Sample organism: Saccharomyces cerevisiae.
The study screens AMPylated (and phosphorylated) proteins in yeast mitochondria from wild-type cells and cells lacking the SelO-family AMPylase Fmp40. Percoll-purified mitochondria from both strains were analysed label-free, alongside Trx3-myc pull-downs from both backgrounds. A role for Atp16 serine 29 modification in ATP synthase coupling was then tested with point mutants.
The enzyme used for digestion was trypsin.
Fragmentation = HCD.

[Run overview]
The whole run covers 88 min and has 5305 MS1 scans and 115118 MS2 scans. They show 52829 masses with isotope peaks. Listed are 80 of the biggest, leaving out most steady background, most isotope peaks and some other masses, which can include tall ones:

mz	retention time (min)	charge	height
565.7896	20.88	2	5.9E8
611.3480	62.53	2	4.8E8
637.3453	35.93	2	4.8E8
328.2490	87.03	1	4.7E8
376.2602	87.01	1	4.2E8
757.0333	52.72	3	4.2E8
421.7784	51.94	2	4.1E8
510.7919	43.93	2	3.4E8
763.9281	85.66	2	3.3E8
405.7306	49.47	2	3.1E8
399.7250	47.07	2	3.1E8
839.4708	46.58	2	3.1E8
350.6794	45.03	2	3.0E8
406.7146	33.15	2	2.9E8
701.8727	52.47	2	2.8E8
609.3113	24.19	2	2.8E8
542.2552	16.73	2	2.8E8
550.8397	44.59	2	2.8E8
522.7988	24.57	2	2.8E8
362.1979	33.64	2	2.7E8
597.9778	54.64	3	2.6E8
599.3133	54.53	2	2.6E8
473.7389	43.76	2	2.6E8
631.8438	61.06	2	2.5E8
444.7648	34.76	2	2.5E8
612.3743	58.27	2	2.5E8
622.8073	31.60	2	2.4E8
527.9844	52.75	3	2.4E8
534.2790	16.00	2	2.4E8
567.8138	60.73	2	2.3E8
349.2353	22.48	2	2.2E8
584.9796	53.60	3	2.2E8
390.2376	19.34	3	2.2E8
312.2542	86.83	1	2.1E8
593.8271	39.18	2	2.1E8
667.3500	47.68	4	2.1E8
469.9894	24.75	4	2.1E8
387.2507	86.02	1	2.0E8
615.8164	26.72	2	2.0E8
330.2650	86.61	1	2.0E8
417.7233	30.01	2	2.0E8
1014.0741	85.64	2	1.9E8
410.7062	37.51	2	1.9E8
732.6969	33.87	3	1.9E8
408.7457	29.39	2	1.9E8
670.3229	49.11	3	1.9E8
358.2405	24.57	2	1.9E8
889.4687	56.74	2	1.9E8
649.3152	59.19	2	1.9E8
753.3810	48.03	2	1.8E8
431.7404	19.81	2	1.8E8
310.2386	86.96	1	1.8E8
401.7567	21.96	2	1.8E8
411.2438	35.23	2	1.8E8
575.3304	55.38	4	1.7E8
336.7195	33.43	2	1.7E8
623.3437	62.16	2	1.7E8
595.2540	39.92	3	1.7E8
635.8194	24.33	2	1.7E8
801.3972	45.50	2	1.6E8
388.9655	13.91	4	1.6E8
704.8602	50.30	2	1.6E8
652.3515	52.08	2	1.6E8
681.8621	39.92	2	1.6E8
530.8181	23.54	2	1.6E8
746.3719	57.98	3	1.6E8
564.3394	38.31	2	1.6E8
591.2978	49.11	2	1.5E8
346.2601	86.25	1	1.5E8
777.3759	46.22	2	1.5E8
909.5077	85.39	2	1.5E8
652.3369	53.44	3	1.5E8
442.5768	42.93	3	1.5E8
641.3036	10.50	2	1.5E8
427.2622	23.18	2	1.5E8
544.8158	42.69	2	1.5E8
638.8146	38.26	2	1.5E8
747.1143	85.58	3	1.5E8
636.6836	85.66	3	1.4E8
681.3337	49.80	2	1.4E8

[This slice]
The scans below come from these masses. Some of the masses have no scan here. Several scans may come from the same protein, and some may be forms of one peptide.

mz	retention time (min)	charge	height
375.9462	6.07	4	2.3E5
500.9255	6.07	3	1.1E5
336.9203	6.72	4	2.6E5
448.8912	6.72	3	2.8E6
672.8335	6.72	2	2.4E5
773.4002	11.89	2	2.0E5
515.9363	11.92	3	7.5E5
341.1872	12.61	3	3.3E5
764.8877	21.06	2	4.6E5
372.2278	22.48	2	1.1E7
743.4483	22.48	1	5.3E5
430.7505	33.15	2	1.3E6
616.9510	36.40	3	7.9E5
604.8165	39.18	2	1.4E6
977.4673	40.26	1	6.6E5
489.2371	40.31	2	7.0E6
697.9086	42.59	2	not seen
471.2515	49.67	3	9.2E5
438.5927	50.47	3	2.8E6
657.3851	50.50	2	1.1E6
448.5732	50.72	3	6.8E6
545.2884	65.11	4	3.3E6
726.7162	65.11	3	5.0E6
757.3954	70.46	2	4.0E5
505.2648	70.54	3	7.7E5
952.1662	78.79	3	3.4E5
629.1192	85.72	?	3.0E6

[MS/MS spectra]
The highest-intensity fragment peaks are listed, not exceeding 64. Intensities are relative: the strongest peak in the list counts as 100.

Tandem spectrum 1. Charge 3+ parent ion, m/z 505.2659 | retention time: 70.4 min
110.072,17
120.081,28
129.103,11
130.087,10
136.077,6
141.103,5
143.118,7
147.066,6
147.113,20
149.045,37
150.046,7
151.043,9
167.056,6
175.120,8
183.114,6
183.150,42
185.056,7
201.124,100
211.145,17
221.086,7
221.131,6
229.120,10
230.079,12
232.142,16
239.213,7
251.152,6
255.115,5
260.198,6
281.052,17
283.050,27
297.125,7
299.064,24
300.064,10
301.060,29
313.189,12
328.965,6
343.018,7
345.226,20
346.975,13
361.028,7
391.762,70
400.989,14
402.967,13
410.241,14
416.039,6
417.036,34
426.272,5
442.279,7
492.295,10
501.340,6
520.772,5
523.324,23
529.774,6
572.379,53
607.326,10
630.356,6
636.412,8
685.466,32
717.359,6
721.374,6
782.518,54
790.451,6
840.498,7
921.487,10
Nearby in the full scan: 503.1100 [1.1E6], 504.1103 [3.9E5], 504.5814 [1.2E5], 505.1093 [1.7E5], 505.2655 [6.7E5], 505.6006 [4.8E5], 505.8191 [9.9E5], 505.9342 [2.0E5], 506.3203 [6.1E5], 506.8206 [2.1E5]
Explained peaks:
  175.120 y1+
  232.142 y2+
  345.226 y3+
  492.295 y4+
  607.326 y5+
  721.374 y6+
  921.487 y8+
  529.774 y9++
  230.079 b2+
  520.772 y9-H2O++
  110.072 imm(H)
  120.081 imm(F)
Proposed peptide: DNILHSLNDFIGR
Conf.: 90%
Likely co-fragmented peptide: DLPIAQLIK, charge 2, m/z 505.82; its peaks: y1+ 147.113, b2+ 229.120, y2+ 260.198, y4+ 501.340, y5+ 572.379, y6+ 685.466, y7+ 782.518

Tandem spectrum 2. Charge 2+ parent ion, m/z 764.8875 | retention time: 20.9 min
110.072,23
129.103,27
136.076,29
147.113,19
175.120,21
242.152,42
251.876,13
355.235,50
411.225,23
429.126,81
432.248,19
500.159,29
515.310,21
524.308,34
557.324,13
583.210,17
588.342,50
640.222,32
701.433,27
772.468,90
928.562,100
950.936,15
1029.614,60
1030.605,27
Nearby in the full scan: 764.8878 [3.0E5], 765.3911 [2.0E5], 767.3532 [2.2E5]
Explained peaks:
  147.113 y1+
  432.248 y4+
  588.342 y5+
  701.433 y6+
  772.468 y7+
  928.562 y9+
  1029.614 y10+
  515.310 y10++
  429.126 b4+
  500.159 b5+
  129.103 y1-H2O+
  583.210 b6-H2O+
  640.222 b7-H2O+
Proposed peptide: (-17.03)-QSDDATGVAIRPTSK
Conf.: 99%

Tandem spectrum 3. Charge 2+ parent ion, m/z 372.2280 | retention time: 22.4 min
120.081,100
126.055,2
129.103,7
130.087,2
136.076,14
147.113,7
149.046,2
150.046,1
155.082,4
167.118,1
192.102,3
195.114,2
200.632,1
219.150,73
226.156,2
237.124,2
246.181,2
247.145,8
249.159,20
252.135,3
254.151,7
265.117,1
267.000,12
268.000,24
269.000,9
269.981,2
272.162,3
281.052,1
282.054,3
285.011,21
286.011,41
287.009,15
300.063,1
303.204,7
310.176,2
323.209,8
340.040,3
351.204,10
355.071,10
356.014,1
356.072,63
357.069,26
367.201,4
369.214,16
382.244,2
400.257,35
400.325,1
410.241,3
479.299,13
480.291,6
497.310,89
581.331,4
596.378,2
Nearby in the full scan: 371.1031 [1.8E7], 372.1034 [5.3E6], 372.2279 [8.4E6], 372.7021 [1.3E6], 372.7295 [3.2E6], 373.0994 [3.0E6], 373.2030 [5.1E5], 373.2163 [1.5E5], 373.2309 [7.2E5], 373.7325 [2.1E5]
Explained peaks:
  147.113 y1+
  246.181 y2+
  303.204 y3+
  400.257 y4+
  200.632 y4++
  497.310 y5+
  249.159 y5++
  596.378 y6+
  247.145 b2+
  129.103 y1-H2O+
  130.087 y1-NH3+
  382.244 y4-H2O+
  219.150 a2+
  155.082 internal PG
  167.118 internal PP-CO
  195.114 internal PP
  252.135 internal PPG
  254.151 internal PGV
  351.204 internal VPPG
  120.081 imm(F)
Proposed peptide: FVPPGVK
Conf.: 99%

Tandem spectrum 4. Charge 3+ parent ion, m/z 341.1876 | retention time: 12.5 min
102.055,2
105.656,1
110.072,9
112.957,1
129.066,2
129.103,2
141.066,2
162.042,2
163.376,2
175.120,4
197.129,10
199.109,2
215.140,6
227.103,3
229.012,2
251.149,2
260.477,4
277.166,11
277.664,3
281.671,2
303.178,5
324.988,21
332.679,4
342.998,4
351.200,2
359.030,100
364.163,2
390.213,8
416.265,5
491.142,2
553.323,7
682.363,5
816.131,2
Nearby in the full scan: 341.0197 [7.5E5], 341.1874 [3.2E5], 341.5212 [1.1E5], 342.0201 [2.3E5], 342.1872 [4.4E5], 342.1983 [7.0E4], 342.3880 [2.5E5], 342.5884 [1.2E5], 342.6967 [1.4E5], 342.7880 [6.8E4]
Explained peaks:
  175.120 y1+
  303.178 y2+
  416.265 y3+
  553.323 y4+
  277.166 y4++
  682.363 y5+
  390.213 y6++
  260.477 y6+++
  332.679 y5-H2O++
  102.055 a1+
  215.140 a2+
  364.163 internal PEH
  110.072 imm(H)
Proposed peptide: ELPEHLQR
Conf.: 99%

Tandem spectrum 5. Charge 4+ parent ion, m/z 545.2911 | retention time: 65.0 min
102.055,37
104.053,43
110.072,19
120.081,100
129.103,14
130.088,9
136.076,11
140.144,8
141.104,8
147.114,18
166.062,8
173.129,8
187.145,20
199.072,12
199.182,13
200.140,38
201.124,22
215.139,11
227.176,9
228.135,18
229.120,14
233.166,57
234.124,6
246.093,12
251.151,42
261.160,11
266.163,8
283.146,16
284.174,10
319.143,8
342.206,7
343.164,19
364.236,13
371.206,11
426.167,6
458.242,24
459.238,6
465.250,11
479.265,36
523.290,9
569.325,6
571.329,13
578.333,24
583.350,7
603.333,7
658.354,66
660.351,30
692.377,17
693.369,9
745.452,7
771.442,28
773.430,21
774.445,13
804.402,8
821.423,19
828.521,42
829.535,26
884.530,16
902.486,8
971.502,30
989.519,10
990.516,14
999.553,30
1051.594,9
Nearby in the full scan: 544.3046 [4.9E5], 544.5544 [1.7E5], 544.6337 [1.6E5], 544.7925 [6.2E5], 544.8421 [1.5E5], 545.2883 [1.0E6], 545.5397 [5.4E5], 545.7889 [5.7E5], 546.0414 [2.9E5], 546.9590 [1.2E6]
Explained peaks:
  147.114 y1+
  284.174 y2+
  371.206 y3+
  458.242 y4+
  571.329 y5+
  658.354 y6+
  771.442 y7+
  884.530 y8+
  999.553 y9+
  251.151 b2+
  364.236 b3+
  479.265 b4+
  578.333 b5+
  692.377 b6+
  821.423 b7+
  129.103 y1-H2O+
  130.088 y1-NH3+
  266.163 y2-H2O+
  342.206 internal IDL
  343.164 internal VNE
  465.250 internal HIDV
  102.055 imm(E)
  104.053 imm(M)
  110.072 imm(H)
Proposed peptide: IHIDVNEMNIDLLSISSHK
Conf.: 99%

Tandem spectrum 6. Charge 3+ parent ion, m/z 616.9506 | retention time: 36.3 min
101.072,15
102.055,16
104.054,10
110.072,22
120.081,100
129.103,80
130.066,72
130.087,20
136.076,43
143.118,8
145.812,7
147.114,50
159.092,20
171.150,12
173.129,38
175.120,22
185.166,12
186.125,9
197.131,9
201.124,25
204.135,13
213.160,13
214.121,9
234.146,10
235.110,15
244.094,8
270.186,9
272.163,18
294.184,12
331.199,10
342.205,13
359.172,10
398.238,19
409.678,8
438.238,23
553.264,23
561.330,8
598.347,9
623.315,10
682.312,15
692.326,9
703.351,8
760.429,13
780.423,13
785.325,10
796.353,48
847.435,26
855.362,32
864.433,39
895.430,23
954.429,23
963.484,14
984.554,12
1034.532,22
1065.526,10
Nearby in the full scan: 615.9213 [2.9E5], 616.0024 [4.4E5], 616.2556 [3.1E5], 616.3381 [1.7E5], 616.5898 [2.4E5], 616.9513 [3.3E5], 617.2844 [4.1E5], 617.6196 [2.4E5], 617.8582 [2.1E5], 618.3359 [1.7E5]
Explained peaks:
  147.114 y1+
  294.184 y2+
  438.238 y4+
  553.264 y5+
  682.312 y6+
  796.353 y7+
  895.430 y8+
  1065.526 y10+
  855.362 b7+
  954.429 b8+
  129.103 y1-H2O+
  130.087 y1-NH3+
  235.110 a2+
  102.055 imm(E)
  120.081 imm(F)
  136.076 imm(Y)
Proposed peptide: FDDDKYAVVNEDGSFK
Conf.: 99%

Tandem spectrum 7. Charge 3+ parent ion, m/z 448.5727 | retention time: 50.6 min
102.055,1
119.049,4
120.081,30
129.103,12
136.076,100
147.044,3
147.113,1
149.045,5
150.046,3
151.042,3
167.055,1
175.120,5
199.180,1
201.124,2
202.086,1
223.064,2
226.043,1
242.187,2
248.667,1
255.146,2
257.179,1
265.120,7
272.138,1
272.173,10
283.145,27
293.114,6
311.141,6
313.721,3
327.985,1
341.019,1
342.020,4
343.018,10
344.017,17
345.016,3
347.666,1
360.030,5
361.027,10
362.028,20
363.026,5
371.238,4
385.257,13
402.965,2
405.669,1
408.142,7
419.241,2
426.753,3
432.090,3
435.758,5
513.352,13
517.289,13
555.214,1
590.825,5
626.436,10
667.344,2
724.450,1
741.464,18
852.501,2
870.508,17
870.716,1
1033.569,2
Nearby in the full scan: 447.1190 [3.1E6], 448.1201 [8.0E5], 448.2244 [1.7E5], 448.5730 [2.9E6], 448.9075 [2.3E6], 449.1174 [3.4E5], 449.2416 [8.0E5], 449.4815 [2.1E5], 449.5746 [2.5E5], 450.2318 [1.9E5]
Explained peaks:
  175.120 y1+
  272.173 y2+
  385.257 y3+
  513.352 y4+
  257.179 y4++
  626.436 y5+
  313.721 y5++
  741.464 y6+
  371.238 y6++
  870.508 y7+
  435.758 y7++
  1033.569 y8+
  517.289 y8++
  590.825 y9++
  311.141 b2+
  255.146 y2-NH3+
  248.667 y4-NH3++
  852.501 y7-H2O+
  426.753 y7-H2O++
  283.145 a2+
  242.187 internal LK
  265.120 internal YE-CO
  293.114 internal YE
  408.142 internal YED
  555.214 internal FYED
  102.055 imm(E)
  120.081 imm(F)
  136.076 imm(Y)
Proposed peptide: YFYEDLKLPR
Conf.: 99%

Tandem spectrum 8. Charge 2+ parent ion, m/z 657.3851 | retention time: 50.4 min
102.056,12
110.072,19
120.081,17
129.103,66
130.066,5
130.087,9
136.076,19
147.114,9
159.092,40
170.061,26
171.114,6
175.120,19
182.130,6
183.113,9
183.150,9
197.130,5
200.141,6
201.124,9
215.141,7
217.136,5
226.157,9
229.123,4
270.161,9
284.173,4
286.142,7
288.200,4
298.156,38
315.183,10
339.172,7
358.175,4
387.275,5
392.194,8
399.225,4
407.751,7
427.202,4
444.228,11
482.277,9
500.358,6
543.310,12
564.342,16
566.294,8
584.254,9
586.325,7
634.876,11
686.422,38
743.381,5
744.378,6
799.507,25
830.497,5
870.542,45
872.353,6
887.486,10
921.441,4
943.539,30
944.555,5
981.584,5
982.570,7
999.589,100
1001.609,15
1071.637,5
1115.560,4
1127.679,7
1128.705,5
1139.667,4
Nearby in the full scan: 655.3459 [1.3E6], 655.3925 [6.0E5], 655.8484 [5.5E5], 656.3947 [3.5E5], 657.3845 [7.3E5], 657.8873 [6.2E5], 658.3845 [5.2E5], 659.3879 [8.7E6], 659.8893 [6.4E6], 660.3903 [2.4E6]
Explained peaks:
  175.120 y1+
  288.200 y2+
  387.275 y3+
  500.358 y4+
  686.422 y6+
  799.507 y7+
  870.542 y8+
  999.589 y9+
  1127.679 y10+
  564.342 y10++
  315.183 b2+
  444.228 b3+
  1139.667 b10+
  981.584 y9-H2O+
  982.570 y9-NH3+
  298.156 b2-NH3+
  427.202 b3-NH3+
  171.114 internal LG
  399.225 internal GELV
  102.056 imm(E)
  159.092 imm(W)
Proposed peptide: WKEALGELVIR
Conf.: 99%

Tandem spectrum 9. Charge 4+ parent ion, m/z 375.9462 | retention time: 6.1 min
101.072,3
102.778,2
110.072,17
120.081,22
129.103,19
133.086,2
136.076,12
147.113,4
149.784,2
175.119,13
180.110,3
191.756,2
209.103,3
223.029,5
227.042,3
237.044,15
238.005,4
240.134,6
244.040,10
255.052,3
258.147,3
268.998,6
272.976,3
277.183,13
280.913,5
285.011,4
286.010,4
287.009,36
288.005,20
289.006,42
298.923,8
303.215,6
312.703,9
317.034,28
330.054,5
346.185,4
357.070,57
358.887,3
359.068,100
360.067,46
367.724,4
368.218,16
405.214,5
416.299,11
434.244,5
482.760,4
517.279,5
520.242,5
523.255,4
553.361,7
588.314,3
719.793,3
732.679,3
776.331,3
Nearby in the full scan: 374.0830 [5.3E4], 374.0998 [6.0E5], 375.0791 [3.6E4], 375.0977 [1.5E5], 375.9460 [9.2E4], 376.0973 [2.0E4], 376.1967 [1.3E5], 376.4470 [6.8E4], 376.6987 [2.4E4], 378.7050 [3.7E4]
Explained peaks:
  175.119 y1+
  303.215 y2+
  416.299 y3+
  553.361 y4+
  277.183 y4++
  312.703 y5++
  434.244 y7++
  258.147 b2+
  405.214 b3+
  520.242 b4+
  368.218 y6-NH3++
  482.760 y8-NH3++
  240.134 b2-H2O+
  101.072 imm(Q)
  110.072 imm(H)
  120.081 imm(F)
Proposed peptide: KEFDNDQAHIKR
Conf.: 99%

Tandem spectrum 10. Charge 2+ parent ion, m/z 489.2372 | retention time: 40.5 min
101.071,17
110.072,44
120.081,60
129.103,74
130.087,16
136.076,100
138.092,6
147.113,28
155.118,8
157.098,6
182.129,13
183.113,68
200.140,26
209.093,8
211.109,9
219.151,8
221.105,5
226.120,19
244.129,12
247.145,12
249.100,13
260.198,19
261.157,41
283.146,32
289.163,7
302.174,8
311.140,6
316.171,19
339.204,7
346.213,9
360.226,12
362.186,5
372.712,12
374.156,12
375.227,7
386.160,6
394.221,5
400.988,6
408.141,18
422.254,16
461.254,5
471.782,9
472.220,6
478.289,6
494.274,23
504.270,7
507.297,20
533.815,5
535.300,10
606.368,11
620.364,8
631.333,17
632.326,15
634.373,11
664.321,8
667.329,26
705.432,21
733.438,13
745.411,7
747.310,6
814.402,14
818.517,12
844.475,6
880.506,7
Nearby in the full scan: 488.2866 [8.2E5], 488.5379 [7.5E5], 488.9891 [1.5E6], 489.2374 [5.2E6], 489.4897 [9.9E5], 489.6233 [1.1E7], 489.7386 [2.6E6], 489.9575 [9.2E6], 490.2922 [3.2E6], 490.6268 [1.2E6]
Relative to scan 7, the neutral mass is about 366.24 Da lighter. Shared peaks include scan 7's b2+. Shifted by that mass: scan 7's y4+ to 147.113 (y1+ here), y5+ to 260.198 (y2+ here), y6+ to 375.227 (y3+ here), y7+ to 504.270 (y4+ here), y8+ to 667.329 (y5+ here).
Explained peaks:
  147.113 y1+
  260.198 y2+
  375.227 y3+
  504.270 y4+
  667.329 y5+
  814.402 y6+
  311.140 b2+
  129.103 y1-H2O+
  130.087 y1-NH3+
  283.146 a2+
  408.141 internal YED
  120.081 imm(F)
  136.076 imm(Y)
Proposed peptide: YFYEDLK
Conf.: 99%
Likely co-fragmented peptide: QVGVQHIVVFVNK, charge 3, m/z 489.62; its peaks: y2+ 261.157, y3+ 360.226, y4+ 507.297, y6+ 705.432, y7+ 818.517

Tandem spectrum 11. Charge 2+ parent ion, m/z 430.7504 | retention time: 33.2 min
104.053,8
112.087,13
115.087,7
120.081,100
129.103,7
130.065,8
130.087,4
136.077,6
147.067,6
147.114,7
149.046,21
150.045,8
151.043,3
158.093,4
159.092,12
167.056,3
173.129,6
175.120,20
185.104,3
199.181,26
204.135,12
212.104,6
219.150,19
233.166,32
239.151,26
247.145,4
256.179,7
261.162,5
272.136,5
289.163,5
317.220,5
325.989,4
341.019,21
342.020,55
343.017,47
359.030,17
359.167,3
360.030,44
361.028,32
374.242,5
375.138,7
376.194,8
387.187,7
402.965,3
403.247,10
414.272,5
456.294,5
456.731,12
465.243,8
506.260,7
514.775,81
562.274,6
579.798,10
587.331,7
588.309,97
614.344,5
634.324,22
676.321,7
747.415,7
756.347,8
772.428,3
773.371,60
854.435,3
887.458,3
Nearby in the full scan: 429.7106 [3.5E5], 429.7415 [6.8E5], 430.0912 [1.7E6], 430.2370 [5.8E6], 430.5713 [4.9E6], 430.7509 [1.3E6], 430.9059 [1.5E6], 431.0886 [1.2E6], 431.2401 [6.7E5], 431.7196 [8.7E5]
Explained peaks:
  147.114 y1+
  374.242 y3+
  634.324 y5+
  747.415 y6+
  129.103 y1-H2O+
  130.087 y1-NH3+
  199.181 a2+
  104.053 imm(M)
Proposed peptide: LIMENLK
Conf.: 90%
Likely co-fragmented peptide: LFVRPNWSNR, charge 3, m/z 430.24; its peaks: y1+ 175.120, b2+ 261.162, y2+ 289.163, y3+ 376.194, y4+ 562.274, y5+ 676.321, y6+ 773.371

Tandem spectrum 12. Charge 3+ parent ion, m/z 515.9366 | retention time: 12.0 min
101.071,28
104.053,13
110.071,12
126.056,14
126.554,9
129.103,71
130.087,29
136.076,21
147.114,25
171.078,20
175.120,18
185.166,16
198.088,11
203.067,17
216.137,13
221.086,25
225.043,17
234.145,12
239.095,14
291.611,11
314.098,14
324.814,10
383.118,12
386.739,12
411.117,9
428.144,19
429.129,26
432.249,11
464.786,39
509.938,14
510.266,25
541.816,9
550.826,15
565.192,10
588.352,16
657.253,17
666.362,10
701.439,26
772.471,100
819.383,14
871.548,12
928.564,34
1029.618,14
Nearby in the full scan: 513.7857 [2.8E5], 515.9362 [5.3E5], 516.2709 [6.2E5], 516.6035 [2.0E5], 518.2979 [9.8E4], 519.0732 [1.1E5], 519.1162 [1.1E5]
Compared with scan 2, the neutral mass is about 17.03 Da heavier. Recurring here: that scan's y1+, y4+, y5+, y6+, y7+, y9+ and y10+.
Explained peaks:
  147.114 y1+
  234.145 y2+
  432.249 y4+
  588.352 y5+
  701.439 y6+
  772.471 y7+
  386.739 y7++
  871.548 y8+
  928.564 y9+
  464.786 y9++
  1029.618 y10+
  550.826 y11++
  129.103 y1-H2O+
  130.087 y1-NH3+
  216.137 y2-H2O+
  541.816 y11-H2O++
  198.088 b2-H2O+
  314.098 b3-NH3+
  428.144 b4-H2O+
  429.129 b4-NH3+
  657.253 b7-H2O+
  101.071 a1+
  509.938 prec-H2O+++
  510.266 prec-NH3+++
  203.067 internal SD
Proposed peptide: QSDDATGVAIRPTSK
Conf.: 99%

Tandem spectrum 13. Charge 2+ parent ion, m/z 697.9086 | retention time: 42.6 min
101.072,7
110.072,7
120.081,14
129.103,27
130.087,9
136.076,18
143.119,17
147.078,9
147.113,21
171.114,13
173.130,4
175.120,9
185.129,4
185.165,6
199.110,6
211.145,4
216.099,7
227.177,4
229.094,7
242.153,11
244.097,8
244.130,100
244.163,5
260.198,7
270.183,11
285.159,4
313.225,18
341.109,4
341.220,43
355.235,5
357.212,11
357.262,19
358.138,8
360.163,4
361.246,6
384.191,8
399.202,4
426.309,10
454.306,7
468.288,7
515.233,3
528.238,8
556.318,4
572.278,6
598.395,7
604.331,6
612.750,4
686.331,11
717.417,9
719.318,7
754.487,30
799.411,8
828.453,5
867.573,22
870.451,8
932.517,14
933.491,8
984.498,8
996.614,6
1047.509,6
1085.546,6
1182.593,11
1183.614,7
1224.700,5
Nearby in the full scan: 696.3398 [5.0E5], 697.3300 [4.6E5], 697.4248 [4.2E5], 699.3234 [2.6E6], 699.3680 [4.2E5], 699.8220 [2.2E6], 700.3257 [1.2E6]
Explained peaks:
  147.113 y1+
  260.198 y2+
  598.395 y5+
  754.487 y7+
  867.573 y8+
  996.614 y9+
  1224.700 y11+
  171.114 b2+
  285.159 b3+
  399.202 b4+
  129.103 y1-H2O+
  130.087 y1-NH3+
  468.288 y4-NH3+
  143.119 a2+
  270.183 internal IGV
  341.220 internal VIQ
  358.138 internal NNE
  101.072 imm(Q)
Proposed peptide: AVNNEIGVIQPIK
Conf.: 99%

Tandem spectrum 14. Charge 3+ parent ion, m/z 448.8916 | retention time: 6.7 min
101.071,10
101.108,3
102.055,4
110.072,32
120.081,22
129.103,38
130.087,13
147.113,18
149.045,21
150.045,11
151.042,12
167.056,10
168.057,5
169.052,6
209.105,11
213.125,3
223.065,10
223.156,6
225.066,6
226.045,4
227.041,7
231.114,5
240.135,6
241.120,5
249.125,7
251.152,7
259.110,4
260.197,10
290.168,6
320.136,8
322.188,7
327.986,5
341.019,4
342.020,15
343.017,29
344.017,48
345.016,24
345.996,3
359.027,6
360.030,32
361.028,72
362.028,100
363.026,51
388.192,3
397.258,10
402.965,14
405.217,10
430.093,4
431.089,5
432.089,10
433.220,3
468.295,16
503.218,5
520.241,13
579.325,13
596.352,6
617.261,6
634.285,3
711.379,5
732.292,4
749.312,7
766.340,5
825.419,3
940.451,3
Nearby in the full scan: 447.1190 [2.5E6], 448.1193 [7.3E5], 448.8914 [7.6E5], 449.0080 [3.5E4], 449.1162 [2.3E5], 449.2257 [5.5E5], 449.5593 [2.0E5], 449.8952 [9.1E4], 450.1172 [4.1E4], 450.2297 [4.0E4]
Relative to scan 9, this peptide measures about 156.10 Da lighter. The peaks in common include that scan's b3+ and b4+. Shifted by that mass: scan 9's y2+ to 147.113 (y1+ here), y3+ to 260.197 (y2+ here), y4+ to 397.258 (y3+ here).
Explained peaks:
  147.113 y1+
  260.197 y2+
  397.258 y3+
  468.295 y4+
  596.352 y5+
  711.379 y6+
  825.419 y7+
  940.451 y8+
  405.217 b3+
  520.241 b4+
  634.285 b5+
  749.312 b6+
  129.103 y1-H2O+
  130.087 y1-NH3+
  579.325 y5-NH3+
  290.168 y5-NH3++
  240.135 b2-H2O+
  241.120 b2-NH3+
  503.218 b4-NH3+
  617.261 b5-NH3+
  732.292 b6-NH3+
  101.108 a1+
  322.188 internal AHI
  101.071 imm(Q)
  102.055 imm(E)
  110.072 imm(H)
  120.081 imm(F)
Proposed peptide: KEFDNDQAHIK
Conf.: 99%

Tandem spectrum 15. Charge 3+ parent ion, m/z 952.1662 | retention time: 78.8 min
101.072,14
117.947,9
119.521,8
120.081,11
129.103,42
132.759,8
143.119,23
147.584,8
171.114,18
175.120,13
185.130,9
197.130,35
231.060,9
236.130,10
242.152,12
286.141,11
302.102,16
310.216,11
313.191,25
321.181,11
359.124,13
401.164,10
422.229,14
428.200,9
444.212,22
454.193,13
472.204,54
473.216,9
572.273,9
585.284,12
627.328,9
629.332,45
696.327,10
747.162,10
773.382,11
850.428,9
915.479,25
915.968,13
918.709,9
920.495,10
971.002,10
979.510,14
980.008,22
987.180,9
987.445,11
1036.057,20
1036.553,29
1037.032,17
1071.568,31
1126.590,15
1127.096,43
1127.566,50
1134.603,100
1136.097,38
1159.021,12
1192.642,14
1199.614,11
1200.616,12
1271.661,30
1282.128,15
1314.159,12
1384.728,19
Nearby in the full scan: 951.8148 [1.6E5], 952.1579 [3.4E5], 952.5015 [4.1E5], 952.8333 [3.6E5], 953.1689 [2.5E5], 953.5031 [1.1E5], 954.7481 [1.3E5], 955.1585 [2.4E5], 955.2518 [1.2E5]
Explained peaks:
  321.181 y3+
  422.229 y4+
  1134.603 y12+
  1271.661 y13+
  1384.728 y14+
  915.479 y18++
  979.510 y19++
  1036.057 y20++
  1071.568 y21++
  171.114 b2+
  286.141 b3+
  401.164 b4+
  472.204 b5+
  585.284 b6+
  129.103 y1-H2O+
  627.328 y13-H2O++
  971.002 y19-NH3++
  1126.590 y22-H2O++
  1127.096 y22-NH3++
  454.193 b5-H2O+
  696.327 b7-NH3+
  143.119 a2+
  444.212 a5+
  185.130 internal AI
  231.060 internal DD
  242.152 internal IQ
  313.191 internal AIQ
  101.072 imm(Q)
  980.008 y19++ isotope
  1036.553 y20++ isotope
Proposed peptide: GLDDAIQALQMQSVLHPSSLGSLATSSK
Conf.: 99%

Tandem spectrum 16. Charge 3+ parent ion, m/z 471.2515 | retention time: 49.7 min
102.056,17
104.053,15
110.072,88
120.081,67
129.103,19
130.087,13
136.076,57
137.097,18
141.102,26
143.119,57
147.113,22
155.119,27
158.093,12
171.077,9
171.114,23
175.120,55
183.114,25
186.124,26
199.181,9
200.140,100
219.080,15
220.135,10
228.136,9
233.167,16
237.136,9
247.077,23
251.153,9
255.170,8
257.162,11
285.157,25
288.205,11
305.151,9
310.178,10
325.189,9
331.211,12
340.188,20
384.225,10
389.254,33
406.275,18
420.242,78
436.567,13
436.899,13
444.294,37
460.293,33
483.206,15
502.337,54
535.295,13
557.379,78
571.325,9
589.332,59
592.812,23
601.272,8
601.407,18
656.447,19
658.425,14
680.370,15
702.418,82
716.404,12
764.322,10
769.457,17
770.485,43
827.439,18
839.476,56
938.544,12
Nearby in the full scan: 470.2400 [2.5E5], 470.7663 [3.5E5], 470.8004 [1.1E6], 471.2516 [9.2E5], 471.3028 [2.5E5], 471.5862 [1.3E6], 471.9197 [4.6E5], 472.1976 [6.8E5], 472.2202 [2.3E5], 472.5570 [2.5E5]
Explained peaks:
  175.120 y1+
  460.293 y4+
  589.332 y5+
  702.418 y6+
  839.476 y7+
  420.242 y7++
  938.544 y8+
  535.295 y9++
  592.812 y10++
  228.136 b2+
  158.093 y1-NH3+
  257.162 y2-NH3+
  571.325 y5-H2O+
  200.140 a2+
  483.206 internal DMVH
  102.056 imm(E)
  104.053 imm(M)
  110.072 imm(H)
Proposed peptide: NIDMVHLESVVR
Conf.: 99%

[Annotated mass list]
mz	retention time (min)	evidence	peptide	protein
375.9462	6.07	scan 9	KEFDNDQAHIKR	NFS1
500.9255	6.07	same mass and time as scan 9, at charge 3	KEFDNDQAHIKR	NFS1
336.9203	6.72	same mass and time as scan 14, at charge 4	KEFDNDQAHIK	NFS1
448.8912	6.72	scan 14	KEFDNDQAHIK	NFS1
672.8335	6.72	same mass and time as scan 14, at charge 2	KEFDNDQAHIK	NFS1
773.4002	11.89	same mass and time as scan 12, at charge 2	QSDDATGVAIRPTSK	CWP1
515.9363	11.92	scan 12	QSDDATGVAIRPTSK	CWP1
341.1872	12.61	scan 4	ELPEHLQR	MMM1
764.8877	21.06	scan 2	(-17.03)-QSDDATGVAIRPTSK	CWP1
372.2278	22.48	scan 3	FVPPGVK	CBP3
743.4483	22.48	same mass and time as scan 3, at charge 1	FVPPGVK	CBP3
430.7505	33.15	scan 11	LIMENLK	MMM1 (or a close relative)
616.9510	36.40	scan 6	FDDDKYAVVNEDGSFK	CWP1
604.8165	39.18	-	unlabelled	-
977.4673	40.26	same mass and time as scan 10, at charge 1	YFYEDLK	CBP3
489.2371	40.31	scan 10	YFYEDLK	CBP3
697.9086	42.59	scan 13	AVNNEIGVIQPIK	NFS1
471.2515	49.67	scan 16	NIDMVHLESVVR	CBP3
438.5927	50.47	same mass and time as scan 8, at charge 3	WKEALGELVIR	CBP3
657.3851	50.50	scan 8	WKEALGELVIR	CBP3
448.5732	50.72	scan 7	YFYEDLKLPR	CBP3
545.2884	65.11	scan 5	IHIDVNEMNIDLLSISSHK	NFS1
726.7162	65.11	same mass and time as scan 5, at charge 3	IHIDVNEMNIDLLSISSHK	NFS1
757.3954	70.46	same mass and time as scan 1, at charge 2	DNILHSLNDFIGR	MMM1
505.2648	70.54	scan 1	DNILHSLNDFIGR	MMM1
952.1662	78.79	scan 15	GLDDAIQALQMQSVLHPSSLGSLATSSK	MMM1
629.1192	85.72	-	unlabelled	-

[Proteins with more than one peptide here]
- Scans 1, 4, 11 and 15: 4 peptides of Maintenance of mitochondrial morphology protein 1 (MMM1, P41800). These scans cover residues 24-38, 64-91 and 220-232 of its 426 residues. 1 of the peptides could also come from a close relative.
- Scans 2, 6 and 12: 2 peptides of Cell wall protein CWP1 (CWP1, P28319). These scans cover residues 69-84 and 125-139 of its 239 residues.
- Scans 3, 7, 8, 10 and 16: 5 peptides of Protein CBP3, mitochondrial (CBP3, P21560). These scans cover residues 91-101, 142-151, 253-264 and 288-294 of its 335 residues.
- Scans 5, 9, 13 and 14: 4 peptides of Cysteine desulfurase, mitochondrial (NFS1, P25374). These scans cover residues 245-257, 281-299 and 354-365 of its 497 residues.